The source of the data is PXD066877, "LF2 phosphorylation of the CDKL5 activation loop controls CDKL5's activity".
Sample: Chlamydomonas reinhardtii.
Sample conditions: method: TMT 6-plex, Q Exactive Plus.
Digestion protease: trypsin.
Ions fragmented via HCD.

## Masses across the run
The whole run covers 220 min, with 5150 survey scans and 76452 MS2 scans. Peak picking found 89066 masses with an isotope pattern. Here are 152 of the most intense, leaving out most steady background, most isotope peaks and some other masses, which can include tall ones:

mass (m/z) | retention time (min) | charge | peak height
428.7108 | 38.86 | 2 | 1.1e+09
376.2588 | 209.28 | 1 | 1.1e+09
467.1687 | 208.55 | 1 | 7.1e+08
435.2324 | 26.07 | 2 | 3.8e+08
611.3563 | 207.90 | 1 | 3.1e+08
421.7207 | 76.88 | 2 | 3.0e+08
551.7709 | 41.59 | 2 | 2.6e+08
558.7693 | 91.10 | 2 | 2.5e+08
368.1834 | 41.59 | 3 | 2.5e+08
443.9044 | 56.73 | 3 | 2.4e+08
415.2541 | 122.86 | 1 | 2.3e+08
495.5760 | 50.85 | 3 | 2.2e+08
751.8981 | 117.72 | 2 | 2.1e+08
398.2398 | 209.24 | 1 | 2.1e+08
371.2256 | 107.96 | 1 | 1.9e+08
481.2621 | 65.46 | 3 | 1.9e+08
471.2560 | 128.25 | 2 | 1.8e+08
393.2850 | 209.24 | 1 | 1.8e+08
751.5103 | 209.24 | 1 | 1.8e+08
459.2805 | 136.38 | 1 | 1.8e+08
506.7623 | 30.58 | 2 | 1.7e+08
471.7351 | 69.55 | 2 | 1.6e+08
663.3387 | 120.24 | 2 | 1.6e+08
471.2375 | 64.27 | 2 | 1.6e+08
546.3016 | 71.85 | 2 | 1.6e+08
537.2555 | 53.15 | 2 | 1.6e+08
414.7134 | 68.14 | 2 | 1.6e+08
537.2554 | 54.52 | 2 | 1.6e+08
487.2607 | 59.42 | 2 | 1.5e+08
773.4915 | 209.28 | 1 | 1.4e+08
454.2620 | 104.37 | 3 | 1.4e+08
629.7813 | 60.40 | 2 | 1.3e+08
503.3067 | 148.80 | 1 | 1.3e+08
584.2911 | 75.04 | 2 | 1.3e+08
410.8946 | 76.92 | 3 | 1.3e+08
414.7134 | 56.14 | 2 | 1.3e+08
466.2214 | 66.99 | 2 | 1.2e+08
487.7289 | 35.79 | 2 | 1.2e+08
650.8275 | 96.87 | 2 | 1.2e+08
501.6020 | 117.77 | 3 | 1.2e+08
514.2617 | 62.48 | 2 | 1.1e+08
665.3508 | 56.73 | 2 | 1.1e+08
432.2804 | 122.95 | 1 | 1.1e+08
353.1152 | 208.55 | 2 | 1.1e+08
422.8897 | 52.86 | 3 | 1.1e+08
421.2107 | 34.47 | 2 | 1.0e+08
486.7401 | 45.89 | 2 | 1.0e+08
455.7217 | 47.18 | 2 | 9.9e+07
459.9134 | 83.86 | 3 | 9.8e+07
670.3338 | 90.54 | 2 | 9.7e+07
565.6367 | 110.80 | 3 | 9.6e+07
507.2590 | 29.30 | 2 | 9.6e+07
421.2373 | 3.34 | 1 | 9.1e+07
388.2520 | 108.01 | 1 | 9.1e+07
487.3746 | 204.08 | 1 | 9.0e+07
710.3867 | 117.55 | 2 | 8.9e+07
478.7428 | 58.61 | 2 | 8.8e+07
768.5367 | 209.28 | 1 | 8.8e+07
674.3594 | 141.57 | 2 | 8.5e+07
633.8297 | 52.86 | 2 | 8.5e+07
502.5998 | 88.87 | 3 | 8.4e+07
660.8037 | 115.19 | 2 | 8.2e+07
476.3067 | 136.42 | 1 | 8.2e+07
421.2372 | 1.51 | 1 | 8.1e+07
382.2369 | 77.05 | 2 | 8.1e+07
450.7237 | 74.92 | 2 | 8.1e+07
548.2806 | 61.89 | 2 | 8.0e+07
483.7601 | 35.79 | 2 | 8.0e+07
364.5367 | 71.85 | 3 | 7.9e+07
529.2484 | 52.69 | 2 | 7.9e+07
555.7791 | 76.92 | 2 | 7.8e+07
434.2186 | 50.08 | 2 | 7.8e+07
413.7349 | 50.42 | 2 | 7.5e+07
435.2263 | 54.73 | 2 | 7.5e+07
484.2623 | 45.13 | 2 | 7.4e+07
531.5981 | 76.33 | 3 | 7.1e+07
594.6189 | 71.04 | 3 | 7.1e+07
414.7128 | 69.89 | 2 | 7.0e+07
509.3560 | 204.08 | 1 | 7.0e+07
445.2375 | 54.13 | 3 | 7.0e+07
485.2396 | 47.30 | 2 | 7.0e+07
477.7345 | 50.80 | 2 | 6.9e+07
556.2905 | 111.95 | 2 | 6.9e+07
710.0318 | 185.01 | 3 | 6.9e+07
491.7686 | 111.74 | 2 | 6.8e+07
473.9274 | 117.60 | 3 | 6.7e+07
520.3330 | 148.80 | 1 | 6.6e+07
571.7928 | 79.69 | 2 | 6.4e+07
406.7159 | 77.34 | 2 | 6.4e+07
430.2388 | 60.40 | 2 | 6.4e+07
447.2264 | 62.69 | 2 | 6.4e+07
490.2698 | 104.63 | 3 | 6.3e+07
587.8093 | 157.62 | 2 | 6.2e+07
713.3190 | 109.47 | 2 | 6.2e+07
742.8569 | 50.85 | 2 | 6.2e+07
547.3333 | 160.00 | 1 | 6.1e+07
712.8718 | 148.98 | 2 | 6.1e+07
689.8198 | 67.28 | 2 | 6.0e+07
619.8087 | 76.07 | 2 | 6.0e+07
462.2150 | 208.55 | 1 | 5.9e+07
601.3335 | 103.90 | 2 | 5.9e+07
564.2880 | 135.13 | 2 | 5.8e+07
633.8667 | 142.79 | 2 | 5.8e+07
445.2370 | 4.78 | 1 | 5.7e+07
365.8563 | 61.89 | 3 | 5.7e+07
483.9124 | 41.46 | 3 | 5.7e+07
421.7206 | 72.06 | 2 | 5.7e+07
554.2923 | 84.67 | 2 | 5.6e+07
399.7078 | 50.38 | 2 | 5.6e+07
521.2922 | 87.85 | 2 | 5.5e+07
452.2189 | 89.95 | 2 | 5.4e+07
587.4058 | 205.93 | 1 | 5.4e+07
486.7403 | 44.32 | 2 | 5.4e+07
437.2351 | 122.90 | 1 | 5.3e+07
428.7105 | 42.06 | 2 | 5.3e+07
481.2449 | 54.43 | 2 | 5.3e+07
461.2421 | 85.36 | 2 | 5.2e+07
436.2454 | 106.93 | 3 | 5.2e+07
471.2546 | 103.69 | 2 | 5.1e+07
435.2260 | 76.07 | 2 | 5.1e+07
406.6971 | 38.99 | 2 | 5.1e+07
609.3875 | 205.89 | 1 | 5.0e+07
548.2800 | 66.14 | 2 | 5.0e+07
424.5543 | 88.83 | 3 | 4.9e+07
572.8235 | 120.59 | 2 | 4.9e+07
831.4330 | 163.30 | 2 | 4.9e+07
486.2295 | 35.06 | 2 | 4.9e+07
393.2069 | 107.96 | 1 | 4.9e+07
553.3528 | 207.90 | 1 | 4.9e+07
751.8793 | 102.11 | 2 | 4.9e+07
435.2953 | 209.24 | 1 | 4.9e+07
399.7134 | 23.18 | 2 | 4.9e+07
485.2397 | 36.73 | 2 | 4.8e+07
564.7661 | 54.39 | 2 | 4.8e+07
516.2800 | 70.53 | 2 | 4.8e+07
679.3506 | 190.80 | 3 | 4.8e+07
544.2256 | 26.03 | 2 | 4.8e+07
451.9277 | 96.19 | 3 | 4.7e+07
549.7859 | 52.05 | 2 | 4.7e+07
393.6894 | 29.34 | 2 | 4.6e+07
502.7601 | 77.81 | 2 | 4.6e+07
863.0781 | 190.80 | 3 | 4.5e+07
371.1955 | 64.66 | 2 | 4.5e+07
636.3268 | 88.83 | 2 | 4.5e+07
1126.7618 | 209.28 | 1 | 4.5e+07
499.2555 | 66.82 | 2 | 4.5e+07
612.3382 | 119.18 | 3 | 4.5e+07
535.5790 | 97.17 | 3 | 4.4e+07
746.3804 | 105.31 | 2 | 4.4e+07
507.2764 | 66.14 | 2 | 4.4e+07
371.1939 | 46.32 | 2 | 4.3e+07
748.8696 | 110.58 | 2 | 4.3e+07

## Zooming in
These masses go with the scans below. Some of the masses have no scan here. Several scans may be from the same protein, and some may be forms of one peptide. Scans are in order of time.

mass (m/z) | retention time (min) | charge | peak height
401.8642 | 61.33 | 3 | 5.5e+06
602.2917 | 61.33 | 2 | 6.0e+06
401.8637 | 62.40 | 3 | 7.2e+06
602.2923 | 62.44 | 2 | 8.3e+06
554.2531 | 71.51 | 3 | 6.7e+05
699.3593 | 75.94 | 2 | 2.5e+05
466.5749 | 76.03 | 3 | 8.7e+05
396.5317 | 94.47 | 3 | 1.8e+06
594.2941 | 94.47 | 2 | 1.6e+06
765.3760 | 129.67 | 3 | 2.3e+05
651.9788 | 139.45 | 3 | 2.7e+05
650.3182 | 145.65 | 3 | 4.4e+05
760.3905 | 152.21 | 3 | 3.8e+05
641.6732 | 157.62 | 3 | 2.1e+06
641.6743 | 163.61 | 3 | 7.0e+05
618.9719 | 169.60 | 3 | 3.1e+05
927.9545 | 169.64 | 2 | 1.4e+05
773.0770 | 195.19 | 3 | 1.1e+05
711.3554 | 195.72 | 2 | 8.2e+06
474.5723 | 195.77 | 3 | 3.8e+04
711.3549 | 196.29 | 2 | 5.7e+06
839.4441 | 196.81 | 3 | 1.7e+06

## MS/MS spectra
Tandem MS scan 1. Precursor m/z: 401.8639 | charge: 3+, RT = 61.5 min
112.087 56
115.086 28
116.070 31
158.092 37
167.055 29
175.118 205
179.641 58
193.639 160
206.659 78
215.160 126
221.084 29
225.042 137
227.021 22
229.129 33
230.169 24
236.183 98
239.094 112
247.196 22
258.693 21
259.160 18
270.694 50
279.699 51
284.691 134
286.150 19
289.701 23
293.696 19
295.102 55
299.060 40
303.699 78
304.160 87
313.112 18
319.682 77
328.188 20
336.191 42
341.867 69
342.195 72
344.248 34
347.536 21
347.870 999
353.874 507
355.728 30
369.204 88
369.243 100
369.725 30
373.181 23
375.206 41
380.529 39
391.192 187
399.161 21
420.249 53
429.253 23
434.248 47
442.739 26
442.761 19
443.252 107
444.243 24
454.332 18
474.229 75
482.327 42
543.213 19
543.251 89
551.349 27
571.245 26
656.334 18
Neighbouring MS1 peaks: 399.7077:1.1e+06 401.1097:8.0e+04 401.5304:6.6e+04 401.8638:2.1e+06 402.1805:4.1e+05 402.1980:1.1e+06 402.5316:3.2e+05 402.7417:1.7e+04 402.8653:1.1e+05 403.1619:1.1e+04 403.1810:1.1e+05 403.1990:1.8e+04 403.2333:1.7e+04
Annotation: y1 +R = 175.118, y2 +E = 304.160, y3 +S = 391.192, b1^2 +[+229.1629]-R = 193.639, y1-NH3 = 158.092, y2-H2O = 286.150, y3-H2O = 373.181, y4-CH4SO = 474.229, b2-NH3 = 482.327, b3-H3PO4^2 = 284.691, parent-H3PO4^3 = 369.204, parent-CH4SO^3 = 380.529, imm. R-NH3 = 112.087, cleaved tag = 230.169
Best candidate: [+229.1629]-RLS[+79.9663]M[+15.9949]SER
ID confidence: very likely
Protein: EF-hand domain-containing protein (CHLRE_17g735750v5, A0A2K3CRD3)

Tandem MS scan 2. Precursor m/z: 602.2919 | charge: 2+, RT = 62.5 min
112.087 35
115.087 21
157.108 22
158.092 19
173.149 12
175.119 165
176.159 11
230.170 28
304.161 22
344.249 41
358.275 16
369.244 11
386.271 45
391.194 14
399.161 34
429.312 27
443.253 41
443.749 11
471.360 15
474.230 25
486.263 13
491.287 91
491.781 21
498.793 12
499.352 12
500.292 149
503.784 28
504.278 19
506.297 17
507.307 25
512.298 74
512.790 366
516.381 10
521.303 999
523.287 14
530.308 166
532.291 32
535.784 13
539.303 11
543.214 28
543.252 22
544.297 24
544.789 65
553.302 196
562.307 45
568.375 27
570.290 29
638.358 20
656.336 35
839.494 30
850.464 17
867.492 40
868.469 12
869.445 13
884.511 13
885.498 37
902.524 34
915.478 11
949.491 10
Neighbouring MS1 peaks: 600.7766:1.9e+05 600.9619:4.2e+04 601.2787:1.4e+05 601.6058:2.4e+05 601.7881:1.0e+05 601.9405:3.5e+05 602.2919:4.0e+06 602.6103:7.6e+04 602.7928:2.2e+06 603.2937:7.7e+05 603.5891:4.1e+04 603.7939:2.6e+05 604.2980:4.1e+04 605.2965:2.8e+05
Same neutral mass as scan 1, in a different charge state. Recurring here: that scan's y1, y2 and y3.
Annotation: y1 +R = 175.119, y2 +E = 304.161, y3 +S = 391.194, b1 +[+229.1629]-R = 386.271, b2 +L = 499.352, y1-H2O = 157.108, y1-NH3 = 158.092, y4-CH4SO = 474.230, b3-H3PO4 = 568.375, a1 = 358.275, a2 = 471.360, a3 = 638.358, parent-H3PO4^2 = 553.302, parent-CH4SO^2 = 570.290, imm. R-NH3 = 112.087, cleaved tag = 230.170
Best candidate: [+229.1629]-RLS[+79.9663]M[+15.9949]SER
ID confidence: very likely
Protein: EF-hand domain-containing protein (CHLRE_17g735750v5, A0A2K3CRD3)

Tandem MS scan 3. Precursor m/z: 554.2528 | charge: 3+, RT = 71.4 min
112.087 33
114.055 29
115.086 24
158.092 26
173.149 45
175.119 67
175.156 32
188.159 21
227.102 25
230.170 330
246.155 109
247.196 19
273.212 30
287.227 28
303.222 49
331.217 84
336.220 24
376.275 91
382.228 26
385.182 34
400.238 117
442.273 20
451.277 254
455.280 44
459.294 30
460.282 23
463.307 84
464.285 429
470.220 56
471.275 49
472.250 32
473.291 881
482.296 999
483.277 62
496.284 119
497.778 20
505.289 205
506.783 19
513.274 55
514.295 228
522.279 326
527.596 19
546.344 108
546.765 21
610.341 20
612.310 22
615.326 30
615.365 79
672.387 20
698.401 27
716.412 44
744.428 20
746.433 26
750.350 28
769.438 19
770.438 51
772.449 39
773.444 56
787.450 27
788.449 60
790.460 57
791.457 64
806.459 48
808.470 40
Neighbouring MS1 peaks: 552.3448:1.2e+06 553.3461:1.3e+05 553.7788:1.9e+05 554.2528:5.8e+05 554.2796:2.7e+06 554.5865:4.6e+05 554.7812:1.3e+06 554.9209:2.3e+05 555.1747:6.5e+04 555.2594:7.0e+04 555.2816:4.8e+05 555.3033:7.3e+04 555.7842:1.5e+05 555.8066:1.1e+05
Annotation: y1 +R = 175.119, y2 +A = 246.155, y4 +PE = 472.250, b1 +[+42.0106]-A = 114.055, b3 +DR = 385.182, y1-NH3 = 158.092, y6-H3PO4 = 612.310, b6-NH3 = 750.350, imm. R-NH3 = 112.087
Best candidate: [+42.0106]-ADRPERPSS[+79.9663]APEAR
ID confidence: long shot
Other contenders: [+42.0106]-ADRPERPS[+79.9663]SAPEAR (long shot)
Too few site-determining ions to place the modification firmly.
Protein: Protein kinase domain-containing protein (CHLRE_07g339100v5, A0A2K3DKE6), if the peptide is right

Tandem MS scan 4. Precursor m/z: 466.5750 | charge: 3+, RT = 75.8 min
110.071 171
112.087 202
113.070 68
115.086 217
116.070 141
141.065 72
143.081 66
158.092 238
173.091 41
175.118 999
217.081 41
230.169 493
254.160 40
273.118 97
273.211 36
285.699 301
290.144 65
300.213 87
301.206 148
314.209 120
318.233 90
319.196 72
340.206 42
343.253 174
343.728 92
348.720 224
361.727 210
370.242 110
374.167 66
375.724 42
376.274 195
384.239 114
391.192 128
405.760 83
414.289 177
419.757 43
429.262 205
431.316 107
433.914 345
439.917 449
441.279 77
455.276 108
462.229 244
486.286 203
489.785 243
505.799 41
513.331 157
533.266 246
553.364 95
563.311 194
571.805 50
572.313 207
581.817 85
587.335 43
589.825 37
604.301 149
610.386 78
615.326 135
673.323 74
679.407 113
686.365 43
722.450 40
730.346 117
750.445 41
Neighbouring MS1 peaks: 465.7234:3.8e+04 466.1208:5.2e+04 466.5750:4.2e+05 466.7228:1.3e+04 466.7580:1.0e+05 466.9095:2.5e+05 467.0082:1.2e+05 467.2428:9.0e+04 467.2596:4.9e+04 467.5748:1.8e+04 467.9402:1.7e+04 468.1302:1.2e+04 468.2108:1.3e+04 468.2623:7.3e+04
Annotation: y1 +R = 175.118, y2 +D = 290.144, y3 +T = 391.192, y4 +A = 462.229, y5 +A = 533.266, y6 +A = 604.301, b1 +[+229.1629]-L = 343.253, b2 +A = 414.289, b3^2 +R = 285.699, b4^2 +G = 314.209, y1-NH3 = 158.092, y2-NH3 = 273.118, y3-NH3 = 374.167, y7-H3PO4 = 673.323, y8-H3PO4 = 730.346, b3-NH3 = 553.364, b4-NH3 = 610.386, b5-H3PO4^2 = 348.720, b6-H3PO4^2 = 384.239, b7-H3PO4^2 = 419.757, b8-H3PO4^2 = 455.276, b9-H3PO4^2 = 505.799, b10-H3PO4^2 = 563.311, parent-H3PO4^3 = 433.914, int(AA-CO) = 115.086, int(AA) = 143.081, int(AT) = 173.091, int(TD) = 217.081, imm. R-NH3 = 112.087, cleaved tag = 230.169
Best candidate: [+229.1629]-LARGS[+79.9663]AAATDR
ID confidence: near certain
Protein: EF-hand domain-containing protein (CHLRE_17g735750v5, A0A2K3CRD3)

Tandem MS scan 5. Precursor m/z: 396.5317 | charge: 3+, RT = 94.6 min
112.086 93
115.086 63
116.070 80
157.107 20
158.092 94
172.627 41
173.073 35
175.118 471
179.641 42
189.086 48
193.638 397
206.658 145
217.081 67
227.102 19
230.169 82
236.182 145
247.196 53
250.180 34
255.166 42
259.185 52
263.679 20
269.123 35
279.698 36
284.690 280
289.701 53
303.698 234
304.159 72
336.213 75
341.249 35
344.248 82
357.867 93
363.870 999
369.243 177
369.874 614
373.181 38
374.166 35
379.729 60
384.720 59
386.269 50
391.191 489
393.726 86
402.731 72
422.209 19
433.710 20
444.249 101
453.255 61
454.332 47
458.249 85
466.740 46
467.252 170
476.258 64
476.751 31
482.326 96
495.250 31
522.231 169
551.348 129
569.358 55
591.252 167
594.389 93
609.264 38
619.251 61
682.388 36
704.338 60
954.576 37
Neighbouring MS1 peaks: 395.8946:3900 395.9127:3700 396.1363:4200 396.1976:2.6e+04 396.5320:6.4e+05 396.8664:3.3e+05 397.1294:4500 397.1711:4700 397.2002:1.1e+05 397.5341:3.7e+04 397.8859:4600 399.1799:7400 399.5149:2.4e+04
Relative to scan 2, this peptide measures about 16.00 Da lighter. The peaks in common include that scan's b1, y1, y2 and y3.
Annotation: y1 +R = 175.118, y2 +E = 304.159, y3 +S = 391.191, y4 +M = 522.231, b1 +[+229.1629]-R = 386.269, b1^2 = 193.638, b2^2 +L = 250.180, y1-H2O = 157.107, y1-NH3 = 158.092, y3-H2O = 373.181, y3-NH3 = 374.166, y5-H3PO4 = 591.252, y6-H3PO4 = 704.338, b2-NH3 = 482.326, b3-H3PO4^2 = 284.690, b5-H3PO4^2 = 393.726, b5-H2O^2 = 433.710, b6-H3PO4^2 = 458.249, parent-H3PO4^3 = 363.870, int(SE-CO) = 189.086, int(SE) = 217.081, imm. R-NH3 = 112.086, cleaved tag = 230.169
Best candidate: [+229.1629]-RLS[+79.9663]MSER
ID confidence: near certain
Protein: EF-hand domain-containing protein (CHLRE_17g735750v5, A0A2K3CRD3)

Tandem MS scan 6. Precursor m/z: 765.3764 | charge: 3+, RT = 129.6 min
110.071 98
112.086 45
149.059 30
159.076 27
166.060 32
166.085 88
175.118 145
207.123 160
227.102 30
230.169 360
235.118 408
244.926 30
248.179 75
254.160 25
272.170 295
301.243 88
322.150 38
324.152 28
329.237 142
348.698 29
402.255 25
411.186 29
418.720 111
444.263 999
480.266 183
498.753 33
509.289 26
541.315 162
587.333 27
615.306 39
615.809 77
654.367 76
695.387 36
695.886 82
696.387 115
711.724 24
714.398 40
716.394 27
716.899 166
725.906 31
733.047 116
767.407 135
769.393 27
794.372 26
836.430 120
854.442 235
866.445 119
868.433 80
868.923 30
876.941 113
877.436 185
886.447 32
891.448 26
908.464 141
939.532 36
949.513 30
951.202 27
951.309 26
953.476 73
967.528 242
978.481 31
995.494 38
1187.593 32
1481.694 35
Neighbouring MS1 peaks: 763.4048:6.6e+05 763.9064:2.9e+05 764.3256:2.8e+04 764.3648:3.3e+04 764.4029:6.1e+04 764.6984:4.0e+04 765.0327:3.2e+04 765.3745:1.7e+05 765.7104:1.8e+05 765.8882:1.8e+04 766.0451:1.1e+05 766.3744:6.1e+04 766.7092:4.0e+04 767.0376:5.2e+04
Annotation: y1 +R = 175.118, y2 +P = 272.170, b1 +[+229.1629]-V = 329.237, b2 +D = 444.263, b3 +P = 541.315, b5 +PE = 767.407, b6 +S = 854.442, b7 +L = 967.528, y2-H2O = 254.160, y7-H3PO4 = 696.387, y7-H3PO4^2 = 348.698, y9-H3PO4 = 908.464, y10-H3PO4 = 995.494, y12-H3PO4^2 = 615.306, y17-H3PO4^2 = 876.941, b6-H2O = 836.430, b7-H2O = 949.513, a1 = 301.243, a7 = 939.532, int(PH-CO) = 207.123, int(PE) = 227.102, int(PH) = 235.118, int(PHS) = 322.150, int(PPE) = 324.152, int(PPES) = 411.186, imm. H = 110.071, imm. R-NH3 = 112.086, cleaved tag = 230.169, y17-H3PO4^2 13C = 877.436
Best candidate: [+229.1629]-VDPPESLPHSPDGAARS[+79.9663]PR
ID confidence: near certain
Protein: EF-hand domain-containing protein (CHLRE_17g735750v5, A0A2K3CRD3)

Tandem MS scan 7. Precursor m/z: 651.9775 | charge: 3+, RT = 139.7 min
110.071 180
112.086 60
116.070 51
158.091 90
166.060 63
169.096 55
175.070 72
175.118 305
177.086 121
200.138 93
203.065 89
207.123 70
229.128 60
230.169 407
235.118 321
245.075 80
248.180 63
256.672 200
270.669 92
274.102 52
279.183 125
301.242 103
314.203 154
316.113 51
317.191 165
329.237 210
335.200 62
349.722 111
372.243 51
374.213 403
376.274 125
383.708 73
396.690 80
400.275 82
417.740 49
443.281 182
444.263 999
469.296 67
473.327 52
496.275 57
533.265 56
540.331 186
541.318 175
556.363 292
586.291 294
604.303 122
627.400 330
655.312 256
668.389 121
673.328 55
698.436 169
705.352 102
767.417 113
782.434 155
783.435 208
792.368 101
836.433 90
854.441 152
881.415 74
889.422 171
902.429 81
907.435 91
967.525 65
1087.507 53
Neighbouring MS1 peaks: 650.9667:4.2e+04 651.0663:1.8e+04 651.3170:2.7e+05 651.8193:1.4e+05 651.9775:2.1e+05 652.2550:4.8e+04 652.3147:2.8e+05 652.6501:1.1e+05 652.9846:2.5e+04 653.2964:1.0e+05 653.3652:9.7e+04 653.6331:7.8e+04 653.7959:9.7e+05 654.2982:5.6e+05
Compared with scan 6, the neutral mass is about 340.20 Da lighter. Shared peaks include scan 6's b1, b2, b3, b5, b6, b7 and y1.
Annotation: y1 +R = 175.118, y3 +AA = 317.191, y4 +G = 374.213, y6 +PD = 586.291, b1 +[+229.1629]-V = 329.237, b2 +D = 444.263, b3 +P = 541.318, b5 +PE = 767.417, b6 +S = 854.441, b7 +L = 967.525, y1-NH3 = 158.091, y2-NH3 = 229.128, y7-H3PO4 = 655.312, y8-H3PO4 = 792.368, y8-H3PO4^2 = 396.690, y9-H3PO4 = 889.422, b6-H2O = 836.433, a1 = 301.242, int(PH-CO) = 207.123, int(PH) = 235.118, imm. H = 110.071, imm. R-NH3 = 112.086, cleaved tag = 230.169
Best candidate: [+229.1629]-VDPPESLPHS[+79.9663]PDGAAR
ID confidence: very likely
Protein: EF-hand domain-containing protein (CHLRE_17g735750v5, A0A2K3CRD3)

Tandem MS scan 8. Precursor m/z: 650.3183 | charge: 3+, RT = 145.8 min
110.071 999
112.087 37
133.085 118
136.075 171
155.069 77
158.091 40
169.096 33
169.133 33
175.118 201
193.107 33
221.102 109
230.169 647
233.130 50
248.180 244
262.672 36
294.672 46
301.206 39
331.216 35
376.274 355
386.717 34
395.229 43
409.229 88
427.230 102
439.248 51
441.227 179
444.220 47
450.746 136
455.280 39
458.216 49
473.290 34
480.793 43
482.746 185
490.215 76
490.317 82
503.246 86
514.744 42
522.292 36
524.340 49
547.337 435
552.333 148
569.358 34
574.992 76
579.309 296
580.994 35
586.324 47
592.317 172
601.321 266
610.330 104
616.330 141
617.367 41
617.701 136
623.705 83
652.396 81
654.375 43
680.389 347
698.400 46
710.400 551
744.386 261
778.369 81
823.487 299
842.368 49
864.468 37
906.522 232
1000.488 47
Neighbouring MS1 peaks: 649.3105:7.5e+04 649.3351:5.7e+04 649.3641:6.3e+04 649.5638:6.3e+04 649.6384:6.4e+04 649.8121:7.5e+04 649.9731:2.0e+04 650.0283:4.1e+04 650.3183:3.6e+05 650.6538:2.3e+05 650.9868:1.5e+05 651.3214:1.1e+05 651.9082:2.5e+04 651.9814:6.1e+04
Annotation: y1 +K[+229.1629] = 376.274, y2 +N = 490.317, y3 +G = 547.337, y4 +Y = 710.400, y5 +L = 823.487, b5 = 842.368, b6^2 +H = 490.215, y2-NH3 = 473.290, y6-CH4SO = 906.522, b3-H3PO4 = 503.246, b4-H3PO4 = 616.330, b5-H3PO4 = 744.386, b5-CH4SO = 778.369, b6-H3PO4^2 = 441.227, b7-H3PO4^2 = 514.744, imm. H = 110.071, imm. Y = 136.075, cleaved tag = 230.169
Best candidate: [+229.1629]-M[+15.9949]GS[+79.9663]LQHM[+15.9949]LYGNK[+229.1629]
ID confidence: near certain
Protein: EF-hand domain-containing protein (CHLRE_17g735750v5, A0A2K3CRD3)

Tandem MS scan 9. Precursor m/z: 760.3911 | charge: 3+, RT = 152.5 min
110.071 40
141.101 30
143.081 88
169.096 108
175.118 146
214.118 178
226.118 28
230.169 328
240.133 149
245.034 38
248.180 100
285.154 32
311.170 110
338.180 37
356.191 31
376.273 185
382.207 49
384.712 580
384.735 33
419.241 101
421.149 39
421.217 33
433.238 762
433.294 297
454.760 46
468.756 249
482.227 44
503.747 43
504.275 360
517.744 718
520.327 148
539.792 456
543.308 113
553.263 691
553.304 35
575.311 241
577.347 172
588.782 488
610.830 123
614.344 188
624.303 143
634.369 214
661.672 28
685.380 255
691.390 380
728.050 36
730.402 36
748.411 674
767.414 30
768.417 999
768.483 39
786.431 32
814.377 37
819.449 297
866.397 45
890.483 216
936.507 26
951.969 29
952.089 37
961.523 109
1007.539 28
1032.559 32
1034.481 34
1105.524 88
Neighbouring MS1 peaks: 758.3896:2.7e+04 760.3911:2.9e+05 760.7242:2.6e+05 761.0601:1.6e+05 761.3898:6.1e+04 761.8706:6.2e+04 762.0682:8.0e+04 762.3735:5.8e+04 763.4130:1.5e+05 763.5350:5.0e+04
Annotation: y1 +K[+229.1629] = 376.273, y2 +G = 433.294, y3 +S = 520.327, y4 +G = 577.347, y5 +G = 634.369, y6 +G = 691.390, y7 +G = 748.411, y8 +A = 819.449, y9 +A = 890.483, y10 +A = 961.523, y11 +A = 1032.559, b5 = 543.308, b6 +A = 614.344, b7 +A = 685.380, b8 +T[+79.9663] = 866.397, b10 +PA = 1034.481, b11 +A = 1105.524, y7-H2O = 730.402, b8-H3PO4 = 768.417, b10-H3PO4 = 936.507, b11-H3PO4 = 1007.539, int(AAA) = 214.118, int(PAA) = 240.133, int(AAAA) = 285.154, int(PAAA) = 311.170, int(PAAAA) = 382.207, int(AAT[+79.9663]P) = 421.149, cleaved tag = 230.169
Best candidate: [+229.1629]-AGGGAAAT[+79.9663]PAAAAAAAAGGGGSGK[+229.1629]
ID confidence: near certain
Protein: EF-hand domain-containing protein (CHLRE_17g735750v5, A0A2K3CRD3)

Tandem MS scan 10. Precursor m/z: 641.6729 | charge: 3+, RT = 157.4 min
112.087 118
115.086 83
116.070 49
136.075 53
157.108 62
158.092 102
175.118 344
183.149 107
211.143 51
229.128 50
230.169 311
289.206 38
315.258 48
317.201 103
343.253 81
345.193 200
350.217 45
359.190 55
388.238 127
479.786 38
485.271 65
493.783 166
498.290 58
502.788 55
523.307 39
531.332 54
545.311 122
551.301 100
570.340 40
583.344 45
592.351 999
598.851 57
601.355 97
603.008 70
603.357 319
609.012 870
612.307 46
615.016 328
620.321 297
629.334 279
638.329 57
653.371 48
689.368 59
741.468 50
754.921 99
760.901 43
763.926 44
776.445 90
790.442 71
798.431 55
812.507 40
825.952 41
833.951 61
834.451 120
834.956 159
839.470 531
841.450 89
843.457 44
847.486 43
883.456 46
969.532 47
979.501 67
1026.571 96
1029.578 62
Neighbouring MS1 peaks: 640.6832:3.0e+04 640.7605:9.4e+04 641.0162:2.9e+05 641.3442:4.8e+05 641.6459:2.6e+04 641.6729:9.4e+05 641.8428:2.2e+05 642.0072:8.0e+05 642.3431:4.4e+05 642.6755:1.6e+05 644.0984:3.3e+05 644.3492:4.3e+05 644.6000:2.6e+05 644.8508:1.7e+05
Annotation: y1 +R = 175.118, y7 = 629.334, y9 +PL = 839.470, y10^2 +R = 498.290, y12^2 +PL = 603.357, b1 +[+229.1629]-S = 317.201, b2 +A = 388.238, b3 +Y = 551.301, y1-H2O = 157.108, y1-NH3 = 158.092, y2-NH3 = 229.128, y7-NH3 = 612.307, b4-H3PO4 = 620.321, b7-H3PO4^2 = 493.783, b9-H3PO4^2 = 598.851, b13-H3PO4^2 = 754.921, b14-H3PO4^2 = 790.442, b15-H3PO4^2 = 825.952, a1 = 289.206, a3 = 523.307, parent-H3PO4^3 = 609.012, int(PL-CO) = 183.149, int(PL) = 211.143, imm. R-NH3 = 112.087, imm. Y = 136.075, cleaved tag = 230.169
Best candidate: [+229.1629]-SAYS[+79.9663]PLRPLPGTGAAR
ID confidence: near certain
Protein: EF-hand domain-containing protein (CHLRE_17g735750v5, A0A2K3CRD3)

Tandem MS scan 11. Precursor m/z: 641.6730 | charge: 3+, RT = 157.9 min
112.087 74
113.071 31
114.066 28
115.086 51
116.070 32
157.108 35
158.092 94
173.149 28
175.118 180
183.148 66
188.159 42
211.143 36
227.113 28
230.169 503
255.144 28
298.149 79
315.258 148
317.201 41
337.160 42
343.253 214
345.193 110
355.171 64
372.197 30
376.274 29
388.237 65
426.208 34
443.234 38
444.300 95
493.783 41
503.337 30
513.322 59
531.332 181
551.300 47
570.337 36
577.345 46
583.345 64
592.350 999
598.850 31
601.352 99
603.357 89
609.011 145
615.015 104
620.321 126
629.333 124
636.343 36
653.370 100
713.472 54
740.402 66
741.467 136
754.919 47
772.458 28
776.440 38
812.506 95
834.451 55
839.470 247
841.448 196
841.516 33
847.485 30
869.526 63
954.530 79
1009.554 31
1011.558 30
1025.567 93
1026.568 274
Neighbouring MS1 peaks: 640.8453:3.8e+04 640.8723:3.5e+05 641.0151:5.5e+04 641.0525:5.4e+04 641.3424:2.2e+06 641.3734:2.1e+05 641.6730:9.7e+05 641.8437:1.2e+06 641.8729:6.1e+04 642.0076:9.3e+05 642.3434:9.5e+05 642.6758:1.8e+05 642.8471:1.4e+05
Same precursor as scan 10. The peaks in common include scan 10's b1, b2, b3, y1, y7, y9 and y12^2.
Annotation: y1 +R = 175.118, y7 = 629.333, y9 +PL = 839.470, y12^2 +PLR = 603.357, b1 +[+229.1629]-S = 317.201, b2 +A = 388.237, b3 +Y = 551.300, y1-H2O = 157.108, y1-NH3 = 158.092, b4-H3PO4 = 620.321, b7-H3PO4^2 = 493.783, b9-H3PO4^2 = 598.850, b13-H3PO4^2 = 754.919, parent-H3PO4^3 = 609.011, imm. R-NH3 = 112.087, cleaved tag = 230.169
Best candidate: [+229.1629]-SAYS[+79.9663]PLRPLPGTGAAR
ID confidence: near certain
Protein: EF-hand domain-containing protein (CHLRE_17g735750v5, A0A2K3CRD3)

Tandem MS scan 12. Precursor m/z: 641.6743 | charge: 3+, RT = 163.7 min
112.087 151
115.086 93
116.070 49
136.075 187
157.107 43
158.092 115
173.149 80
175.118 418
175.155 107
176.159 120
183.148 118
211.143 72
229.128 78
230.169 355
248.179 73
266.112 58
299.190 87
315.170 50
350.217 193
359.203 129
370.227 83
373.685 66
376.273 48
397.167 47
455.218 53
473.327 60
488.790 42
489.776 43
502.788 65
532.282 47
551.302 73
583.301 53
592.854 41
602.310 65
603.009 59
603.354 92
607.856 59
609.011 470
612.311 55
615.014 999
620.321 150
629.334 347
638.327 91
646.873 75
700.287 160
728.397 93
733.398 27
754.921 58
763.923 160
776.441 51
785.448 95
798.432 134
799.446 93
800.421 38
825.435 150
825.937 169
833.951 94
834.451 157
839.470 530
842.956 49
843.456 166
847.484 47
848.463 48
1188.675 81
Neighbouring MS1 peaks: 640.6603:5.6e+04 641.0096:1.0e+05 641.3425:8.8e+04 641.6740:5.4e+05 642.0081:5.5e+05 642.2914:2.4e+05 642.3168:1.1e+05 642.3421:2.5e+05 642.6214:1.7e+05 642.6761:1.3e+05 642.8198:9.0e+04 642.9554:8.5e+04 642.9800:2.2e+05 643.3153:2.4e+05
Same precursor as scan 11, but 6 min later. A modification may sit on another residue here, which would move the fragments between the two sites. Recurring here: scan 11's y1, y7, y9 and y12^2.
Annotation: y1 +R = 175.118, y6 = 532.282, y7 +P = 629.334, y7^2 = 315.170, y9 +PL = 839.470, y12^2 +PLR = 603.354, y13^2 +S = 646.873, y14^2 +Y = 728.397, y15^2 +A = 763.923, b1 +[+229.1629]-S[+79.9663] = 397.167, y1-H2O = 157.107, y1-NH3 = 158.092, y2-NH3 = 229.128, y7-NH3 = 612.311, y10-NH3^2 = 489.776, y12-NH3 = 1188.675, b2-H3PO4 = 370.227, b4-H3PO4 = 620.321, b4-H2O = 700.287, b13-H3PO4^2 = 754.921, parent-H3PO4^3 = 609.011, int(PL-CO) = 183.148, int(PL) = 211.143, imm. R-NH3 = 112.087, imm. Y = 136.075, cleaved tag = 230.169
Best candidate: [+229.1629]-S[+79.9663]AYSPLRPLPGTGAAR
ID confidence: near certain
Protein: EF-hand domain-containing protein (CHLRE_17g735750v5, A0A2K3CRD3)

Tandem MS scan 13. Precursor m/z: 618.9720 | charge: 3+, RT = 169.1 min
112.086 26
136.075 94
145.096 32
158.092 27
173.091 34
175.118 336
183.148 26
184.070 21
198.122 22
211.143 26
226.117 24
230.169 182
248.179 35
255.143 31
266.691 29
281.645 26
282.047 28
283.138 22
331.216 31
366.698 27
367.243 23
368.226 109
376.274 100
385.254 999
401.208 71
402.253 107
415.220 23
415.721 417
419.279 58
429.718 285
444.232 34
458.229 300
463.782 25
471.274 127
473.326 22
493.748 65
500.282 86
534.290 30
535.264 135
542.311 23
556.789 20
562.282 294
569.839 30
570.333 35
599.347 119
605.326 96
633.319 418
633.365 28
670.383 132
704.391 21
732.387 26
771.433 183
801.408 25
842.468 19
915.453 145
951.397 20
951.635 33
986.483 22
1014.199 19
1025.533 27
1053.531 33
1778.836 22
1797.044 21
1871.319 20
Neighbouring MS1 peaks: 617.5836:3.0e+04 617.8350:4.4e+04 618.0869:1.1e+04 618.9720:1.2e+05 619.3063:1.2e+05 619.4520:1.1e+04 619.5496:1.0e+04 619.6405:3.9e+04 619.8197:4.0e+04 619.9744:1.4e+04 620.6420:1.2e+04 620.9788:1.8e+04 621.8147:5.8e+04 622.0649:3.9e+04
Annotation: y1 +R = 175.118, y3 +PL = 385.254, y4 +D = 500.282, y5 +V = 599.347, y6 +A = 670.383, y7 +T = 771.433, y8 +A = 842.468, b1 +[+229.1629]-T = 331.216, b2 +A = 402.253, b3 +C[+57.0215] = 562.282, b4 +A = 633.319, b5 +V = 732.387, y1-NH3 = 158.092, y3-H2O = 367.243, y3-NH3 = 368.226, y11-H3PO4 = 1025.533, b6-H3PO4 = 801.408, b8-H3PO4 = 915.453, b9-H3PO4 = 986.483, a3 = 534.290, a4 = 605.326, a5 = 704.391, int(AT-CO) = 145.096, int(AT) = 173.091, int(PL-CO) = 183.148, int(PL) = 211.143, int(S[+79.9663]GG) = 282.047, imm. R-NH3 = 112.086, cleaved tag = 230.169
Best candidate: [+229.1629]-TAC[+57.0215]AVS[+79.9663]GGATAVDPLR
ID confidence: near certain
Protein: EF-hand domain-containing protein (CHLRE_17g735750v5, A0A2K3CRD3)

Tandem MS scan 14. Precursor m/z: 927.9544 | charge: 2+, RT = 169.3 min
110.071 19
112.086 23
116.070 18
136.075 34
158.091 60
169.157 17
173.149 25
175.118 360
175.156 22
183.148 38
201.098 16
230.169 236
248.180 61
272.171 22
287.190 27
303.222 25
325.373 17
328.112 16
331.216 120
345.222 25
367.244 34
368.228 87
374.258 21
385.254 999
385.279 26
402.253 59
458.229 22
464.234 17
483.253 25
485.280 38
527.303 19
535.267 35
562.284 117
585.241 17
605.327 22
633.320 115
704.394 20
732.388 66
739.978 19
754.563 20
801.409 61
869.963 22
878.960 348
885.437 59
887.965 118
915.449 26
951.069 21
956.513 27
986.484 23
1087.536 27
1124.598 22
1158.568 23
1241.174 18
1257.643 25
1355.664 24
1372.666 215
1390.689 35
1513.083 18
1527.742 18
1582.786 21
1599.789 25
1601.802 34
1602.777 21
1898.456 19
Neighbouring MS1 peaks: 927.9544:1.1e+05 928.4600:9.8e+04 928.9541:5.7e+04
Same neutral mass as scan 13, at another charge and at about the same time. Recurring here: that scan's b1, b2, b3, b4, b5, y1 and y3.
Annotation: y1 +R = 175.118, y3 +PL = 385.254, y10 = 956.513, b1 +[+229.1629]-T = 331.216, b2 +A = 402.253, b3 +C[+57.0215] = 562.284, b4 +A = 633.320, b5 +V = 732.388, y1-NH3 = 158.091, y3-H2O = 367.244, y3-NH3 = 368.228, y4-NH3 = 483.253, y12-H3PO4 = 1124.598, y14-H3PO4 = 1355.664, b6-H3PO4 = 801.409, b8-H3PO4 = 915.449, b9-H3PO4 = 986.484, b10-H3PO4 = 1087.536, b11-H3PO4 = 1158.568, b12-H3PO4 = 1257.643, b13-H3PO4 = 1372.666, a1 = 303.222, a2 = 374.258, a4 = 605.327, a5 = 704.394, parent-H3PO4^2 = 878.960, imm. R-NH3 = 112.086, cleaved tag = 230.169
Best candidate: [+229.1629]-TAC[+57.0215]AVS[+79.9663]GGATAVDPLR
ID confidence: near certain
Protein: EF-hand domain-containing protein (CHLRE_17g735750v5, A0A2K3CRD3)

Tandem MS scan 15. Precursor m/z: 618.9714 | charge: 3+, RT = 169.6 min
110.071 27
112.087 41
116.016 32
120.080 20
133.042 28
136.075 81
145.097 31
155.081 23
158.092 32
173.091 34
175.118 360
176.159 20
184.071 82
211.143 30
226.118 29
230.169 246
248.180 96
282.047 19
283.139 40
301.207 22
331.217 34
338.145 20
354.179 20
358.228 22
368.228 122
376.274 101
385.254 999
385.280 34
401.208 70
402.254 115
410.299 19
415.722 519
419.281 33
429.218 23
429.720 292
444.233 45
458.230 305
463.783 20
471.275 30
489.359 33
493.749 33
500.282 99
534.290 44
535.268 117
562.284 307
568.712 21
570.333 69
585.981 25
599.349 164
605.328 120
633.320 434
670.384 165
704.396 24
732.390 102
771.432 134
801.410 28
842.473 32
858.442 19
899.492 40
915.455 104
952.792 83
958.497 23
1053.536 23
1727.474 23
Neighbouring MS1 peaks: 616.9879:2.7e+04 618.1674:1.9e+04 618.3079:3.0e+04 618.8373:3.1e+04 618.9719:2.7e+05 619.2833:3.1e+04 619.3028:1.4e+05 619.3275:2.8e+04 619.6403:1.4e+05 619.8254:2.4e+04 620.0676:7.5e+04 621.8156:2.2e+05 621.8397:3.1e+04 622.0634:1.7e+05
The same precursor as scan 13. The peaks in common include scan 13's b5, y1, y3, y4, y5, y6, y7 and y8.
Annotation: y1 +R = 175.118, y3 +PL = 385.254, y4 +D = 500.282, y5 +V = 599.349, y6 +A = 670.384, y7 +T = 771.432, y8 +A = 842.473, y9 +G = 899.492, b1 +[+229.1629]-T = 331.217, b2 +A = 402.254, b3 +C[+57.0215] = 562.284, b4 +A = 633.320, b5 +V = 732.390, y1-NH3 = 158.092, y3-NH3 = 368.228, b6-H3PO4 = 801.410, b8-H3PO4 = 915.455, a3 = 534.290, a4 = 605.328, a5 = 704.396, int(AT-CO) = 145.097, int(AT-H2O) = 155.081, int(AT) = 173.091, int(PL) = 211.143, int(S[+79.9663]GG) = 282.047, imm. R-NH3 = 112.087, imm. C(cam) = 133.042, cleaved tag = 230.169
Best candidate: [+229.1629]-TAC[+57.0215]AVS[+79.9663]GGATAVDPLR
ID confidence: near certain
Protein: EF-hand domain-containing protein (CHLRE_17g735750v5, A0A2K3CRD3)

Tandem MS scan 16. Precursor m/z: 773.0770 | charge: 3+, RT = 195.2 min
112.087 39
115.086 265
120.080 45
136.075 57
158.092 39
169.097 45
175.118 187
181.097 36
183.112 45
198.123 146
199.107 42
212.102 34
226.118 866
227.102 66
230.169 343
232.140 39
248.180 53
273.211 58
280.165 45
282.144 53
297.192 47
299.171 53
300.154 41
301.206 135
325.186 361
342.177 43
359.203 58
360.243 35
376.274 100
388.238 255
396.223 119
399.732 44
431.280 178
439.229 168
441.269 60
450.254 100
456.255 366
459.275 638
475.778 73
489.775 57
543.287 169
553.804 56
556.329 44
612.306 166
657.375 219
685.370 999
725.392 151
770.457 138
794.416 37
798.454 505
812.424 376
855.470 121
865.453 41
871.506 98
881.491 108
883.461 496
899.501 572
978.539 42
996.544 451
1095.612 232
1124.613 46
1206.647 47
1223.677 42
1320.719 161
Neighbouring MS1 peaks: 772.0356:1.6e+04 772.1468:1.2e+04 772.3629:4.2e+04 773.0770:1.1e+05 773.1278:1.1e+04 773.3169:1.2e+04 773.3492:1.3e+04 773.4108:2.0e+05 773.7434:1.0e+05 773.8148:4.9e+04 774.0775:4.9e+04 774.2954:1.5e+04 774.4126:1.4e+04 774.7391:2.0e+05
Annotation: y1 +R = 175.118, y3 +PS = 359.203, y4 +P = 456.255, y5 +S = 543.287, b1 +[+229.1629]-A = 301.206, b2 +S = 388.238, b3 +A = 459.275, b4 +P = 556.329, b5 +E = 685.370, b6 +L = 798.454, b7 +T = 899.501, b8 +P = 996.544, b9 +Q = 1124.613, b10 +V = 1223.677, y1-NH3 = 158.092, y3-NH3 = 342.177, y4-NH3 = 439.229, y6-H3PO4 = 612.306, y7-H3PO4 = 725.392, y8-H3PO4 = 812.424, y9-H3PO4 = 883.461, y11-H3PO4 = 1095.612, y13-H3PO4 = 1320.719, b3-H2O = 441.269, b7-H2O = 881.491, b8-H2O = 978.539, b10-NH3 = 1206.647, a1 = 273.211, a2 = 360.243, a3 = 431.280, a5 = 657.375, a6 = 770.457, a7 = 871.506, int(AP) = 169.097, int(TP-H2O) = 181.097, int(PQ-CO) = 198.123, int(TP) = 199.107, int(PQ) = 226.118, int(PE) = 227.102, int(SPP) = 282.144, int(PQV) = 325.186, imm. R-NH3 = 112.087, cleaved tag = 230.169
Best candidate: [+229.1629]-ASAPELTPQVLASLS[+79.9663]SPPSR
ID confidence: very likely
Protein: EF-hand domain-containing protein (CHLRE_17g735750v5, A0A2K3CRD3)

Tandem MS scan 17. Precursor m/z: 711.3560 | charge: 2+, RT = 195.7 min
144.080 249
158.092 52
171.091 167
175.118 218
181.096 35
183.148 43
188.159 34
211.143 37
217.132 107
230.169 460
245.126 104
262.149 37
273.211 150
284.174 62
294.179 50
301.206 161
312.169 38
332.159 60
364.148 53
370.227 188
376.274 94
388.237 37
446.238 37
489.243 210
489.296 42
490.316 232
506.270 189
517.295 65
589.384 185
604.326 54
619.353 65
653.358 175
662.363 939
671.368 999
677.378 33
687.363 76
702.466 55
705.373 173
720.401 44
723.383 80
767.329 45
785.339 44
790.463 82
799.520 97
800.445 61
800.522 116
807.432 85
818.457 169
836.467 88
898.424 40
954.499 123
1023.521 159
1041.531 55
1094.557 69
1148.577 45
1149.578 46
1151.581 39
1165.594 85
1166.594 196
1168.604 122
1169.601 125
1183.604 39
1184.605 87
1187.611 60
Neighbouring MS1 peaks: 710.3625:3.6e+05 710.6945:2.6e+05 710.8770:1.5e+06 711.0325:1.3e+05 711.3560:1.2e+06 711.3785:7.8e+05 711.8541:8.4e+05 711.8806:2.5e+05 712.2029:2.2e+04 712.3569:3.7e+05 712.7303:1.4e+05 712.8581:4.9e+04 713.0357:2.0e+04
Annotation: y1 +R = 175.118, y2 +S = 262.149, y4 +PF = 506.270, y5 +L = 619.353, y6 +T = 720.401, y7 +S = 807.432, y8 +F = 954.499, b1 +[+229.1629]-A = 301.206, y1-NH3 = 158.092, y2-NH3 = 245.126, y4-NH3 = 489.243, y9-H3PO4 = 1023.521, b2-H3PO4 = 370.227, b3-H3PO4 = 517.295, b4-H3PO4 = 604.326, b5-H3PO4 = 705.373, b5-H2O = 785.339, b6-H3PO4 = 818.457, b6-H2O = 898.424, a1 = 273.211, parent-H3PO4^2 = 662.363, int(LP-CO) = 183.148, int(LP) = 211.143, int(PFS) = 332.159, cleaved tag = 230.169
Best candidate: [+229.1629]-AS[+79.9663]FSTLPFSR
ID confidence: near certain
Protein: EF-hand domain-containing protein (CHLRE_17g735750v5, A0A2K3CRD3)

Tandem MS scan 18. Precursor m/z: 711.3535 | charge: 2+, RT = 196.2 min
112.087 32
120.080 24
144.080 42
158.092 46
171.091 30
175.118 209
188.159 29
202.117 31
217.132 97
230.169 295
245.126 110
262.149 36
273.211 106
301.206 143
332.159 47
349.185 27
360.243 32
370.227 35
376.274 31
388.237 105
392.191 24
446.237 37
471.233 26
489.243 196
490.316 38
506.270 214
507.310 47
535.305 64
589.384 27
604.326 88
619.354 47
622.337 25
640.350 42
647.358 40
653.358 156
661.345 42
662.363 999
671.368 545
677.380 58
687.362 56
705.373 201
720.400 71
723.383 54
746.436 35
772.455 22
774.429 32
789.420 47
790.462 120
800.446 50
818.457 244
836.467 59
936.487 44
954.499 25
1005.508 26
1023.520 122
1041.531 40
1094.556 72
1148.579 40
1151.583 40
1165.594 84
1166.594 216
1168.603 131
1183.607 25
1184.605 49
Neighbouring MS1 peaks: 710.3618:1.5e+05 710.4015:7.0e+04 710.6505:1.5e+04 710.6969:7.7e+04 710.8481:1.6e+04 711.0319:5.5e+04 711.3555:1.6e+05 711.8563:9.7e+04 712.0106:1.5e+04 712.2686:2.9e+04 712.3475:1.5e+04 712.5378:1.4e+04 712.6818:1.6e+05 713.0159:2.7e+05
Same precursor as scan 17. A modification may sit on another residue here, which would move the fragments between the two sites. Recurring here: scan 17's b1, y1, y2, y4, y5 and y6.
Annotation: y1 +R = 175.118, y2 +S = 262.149, y4 +PF = 506.270, y5 +L = 619.354, y6 +T = 720.400, b1 +[+229.1629]-A = 301.206, b2 +S = 388.237, b3 +F = 535.305, y1-NH3 = 158.092, y2-NH3 = 245.126, y3-NH3 = 392.191, y4-NH3 = 489.243, y7-H3PO4 = 789.420, y8-H3PO4 = 936.487, y9-H3PO4 = 1023.520, b2-H2O = 370.227, b4-H3PO4 = 604.326, b5-H3PO4 = 705.373, b6-H3PO4 = 818.457, a1 = 273.211, a2 = 360.243, a3 = 507.310, parent-H3PO4^2 = 662.363, int(PFS) = 332.159, imm. R-NH3 = 112.087, imm. F = 120.080, cleaved tag = 230.169
Best candidate: [+229.1629]-ASFS[+79.9663]TLPFSR
ID confidence: likely
Other contenders: [+229.1629]-ASFST[+79.9663]LPFSR (long shot)
Too few site-determining ions to place the modification firmly.
Protein: EF-hand domain-containing protein (CHLRE_17g735750v5, A0A2K3CRD3)

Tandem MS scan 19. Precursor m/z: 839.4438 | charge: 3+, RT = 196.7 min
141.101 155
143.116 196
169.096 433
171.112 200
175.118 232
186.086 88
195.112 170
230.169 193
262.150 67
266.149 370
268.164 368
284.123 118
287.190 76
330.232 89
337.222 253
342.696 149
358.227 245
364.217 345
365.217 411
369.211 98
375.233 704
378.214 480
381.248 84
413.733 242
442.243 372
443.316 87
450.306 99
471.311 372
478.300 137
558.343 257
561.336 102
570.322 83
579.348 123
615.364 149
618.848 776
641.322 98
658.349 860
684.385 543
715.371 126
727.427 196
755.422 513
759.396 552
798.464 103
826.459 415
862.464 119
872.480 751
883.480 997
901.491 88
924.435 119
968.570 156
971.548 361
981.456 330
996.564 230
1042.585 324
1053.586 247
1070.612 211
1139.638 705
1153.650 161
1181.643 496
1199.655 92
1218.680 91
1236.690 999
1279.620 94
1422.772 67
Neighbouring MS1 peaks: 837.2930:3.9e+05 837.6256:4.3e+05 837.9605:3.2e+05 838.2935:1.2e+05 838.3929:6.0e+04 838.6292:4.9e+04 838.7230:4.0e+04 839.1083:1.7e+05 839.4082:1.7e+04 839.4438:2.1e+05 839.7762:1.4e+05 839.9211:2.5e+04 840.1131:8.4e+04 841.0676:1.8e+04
Annotation: y1 +R = 175.118, y2 +S = 262.150, y3 +L = 375.233, y6 +PAD = 658.349, y7 +T = 759.396, y8 +L = 872.480, y9 +V = 971.548, y10 +A = 1042.585, y11 +P = 1139.638, y11^2 = 570.322, y12 +P = 1236.690, y12^2 = 618.848, b1 +[+229.1629]-G = 287.190, b2 +A = 358.227, b3 +L = 471.311, b4 +S = 558.343, b5 +G = 615.364, b8 +S[+79.9663]AA = 924.435, b9 +G = 981.456, b12 +LGQ = 1279.620, y6-NH3 = 641.322, y12-H2O = 1218.680, b6-H3PO4 = 684.385, b7-H3PO4 = 755.422, b8-H3PO4 = 826.459, b9-H3PO4 = 883.480, b10-H3PO4 = 996.564, b11-H3PO4 = 1053.586, b12-H3PO4 = 1181.643, a2 = 330.232, a3 = 443.316, int(PA-CO) = 141.101, int(GL-CO) = 143.116, int(PA) = 169.096, int(GL) = 171.112, int(GQ) = 186.086, int(PP) = 195.112, int(PPA) = 266.149, int(PAV) = 268.164, int(PAD) = 284.123, int(PPAV) = 365.217, int(PAVL) = 381.248, int(PPAVL) = 478.300, int(PPAVLT) = 579.348, cleaved tag = 230.169
Best candidate: [+229.1629]-GALSGS[+79.9663]AAGLGQPPAVLTPADLSR picked at isotope +1
ID confidence: near certain
Protein: EF-hand domain-containing protein (CHLRE_17g735750v5, A0A2K3CRD3)

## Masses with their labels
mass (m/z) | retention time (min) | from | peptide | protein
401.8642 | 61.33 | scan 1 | [+229.1629]-RLS[+79.9663]M[+15.9949]SER | EF-hand domain-containing protein (A0A2K3CRD3)
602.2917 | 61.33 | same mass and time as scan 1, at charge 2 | [+229.1629]-RLS[+79.9663]M[+15.9949]SER | EF-hand domain-containing protein (A0A2K3CRD3)
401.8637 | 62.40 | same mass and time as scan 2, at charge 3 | [+229.1629]-RLS[+79.9663]M[+15.9949]SER | EF-hand domain-containing protein (A0A2K3CRD3)
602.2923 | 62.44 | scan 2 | [+229.1629]-RLS[+79.9663]M[+15.9949]SER | EF-hand domain-containing protein (A0A2K3CRD3)
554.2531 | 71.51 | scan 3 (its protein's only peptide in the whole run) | [+42.0106]-ADRPERPSS[+79.9663]APEAR (only a guess) | Protein kinase domain-containing protein (A0A2K3DKE6), if the peptide is right (rests on one peptide)
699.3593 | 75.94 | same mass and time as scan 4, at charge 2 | [+229.1629]-LARGS[+79.9663]AAATDR | EF-hand domain-containing protein (A0A2K3CRD3)
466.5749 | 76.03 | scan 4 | [+229.1629]-LARGS[+79.9663]AAATDR | EF-hand domain-containing protein (A0A2K3CRD3)
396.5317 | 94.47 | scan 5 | [+229.1629]-RLS[+79.9663]MSER | EF-hand domain-containing protein (A0A2K3CRD3)
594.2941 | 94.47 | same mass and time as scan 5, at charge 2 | [+229.1629]-RLS[+79.9663]MSER | EF-hand domain-containing protein (A0A2K3CRD3)
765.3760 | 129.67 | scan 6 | [+229.1629]-VDPPESLPHSPDGAARS[+79.9663]PR | EF-hand domain-containing protein (A0A2K3CRD3)
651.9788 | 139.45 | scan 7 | [+229.1629]-VDPPESLPHS[+79.9663]PDGAAR | EF-hand domain-containing protein (A0A2K3CRD3)
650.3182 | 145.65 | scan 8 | [+229.1629]-M[+15.9949]GS[+79.9663]LQHM[+15.9949]LYGNK[+229.1629] | EF-hand domain-containing protein (A0A2K3CRD3)
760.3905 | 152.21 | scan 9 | [+229.1629]-AGGGAAAT[+79.9663]PAAAAAAAAGGGGSGK[+229.1629] | EF-hand domain-containing protein (A0A2K3CRD3)
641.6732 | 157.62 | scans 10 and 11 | [+229.1629]-SAYS[+79.9663]PLRPLPGTGAAR | EF-hand domain-containing protein (A0A2K3CRD3)
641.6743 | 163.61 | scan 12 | [+229.1629]-S[+79.9663]AYSPLRPLPGTGAAR | EF-hand domain-containing protein (A0A2K3CRD3)
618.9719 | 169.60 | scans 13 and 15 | [+229.1629]-TAC[+57.0215]AVS[+79.9663]GGATAVDPLR | EF-hand domain-containing protein (A0A2K3CRD3)
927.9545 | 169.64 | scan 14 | [+229.1629]-TAC[+57.0215]AVS[+79.9663]GGATAVDPLR | EF-hand domain-containing protein (A0A2K3CRD3)
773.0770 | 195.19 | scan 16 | [+229.1629]-ASAPELTPQVLASLS[+79.9663]SPPSR | EF-hand domain-containing protein (A0A2K3CRD3)
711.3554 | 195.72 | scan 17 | [+229.1629]-AS[+79.9663]FSTLPFSR | EF-hand domain-containing protein (A0A2K3CRD3)
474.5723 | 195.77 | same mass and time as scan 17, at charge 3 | [+229.1629]-AS[+79.9663]FSTLPFSR | EF-hand domain-containing protein (A0A2K3CRD3)
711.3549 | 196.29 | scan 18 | [+229.1629]-ASFS[+79.9663]TLPFSR (site uncertain) | EF-hand domain-containing protein (A0A2K3CRD3)
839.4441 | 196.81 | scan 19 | [+229.1629]-GALSGS[+79.9663]AAGLGQPPAVLTPADLSR picked at isotope +1 | EF-hand domain-containing protein (A0A2K3CRD3)

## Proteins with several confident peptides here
- Scans 1, 2, 4, 5, 6, 7, 8, 9, 10, 11, 12, 13, 14, 15, 16, 17, 18 and 19: 11 peptides of EF-hand domain-containing protein (CHLRE_17g735750v5, A0A2K3CRD3). These scans cover residues 62-71, 76-94, 119-130, 148-207, 231-241, 454-493 and 978-984 of its 984 residues.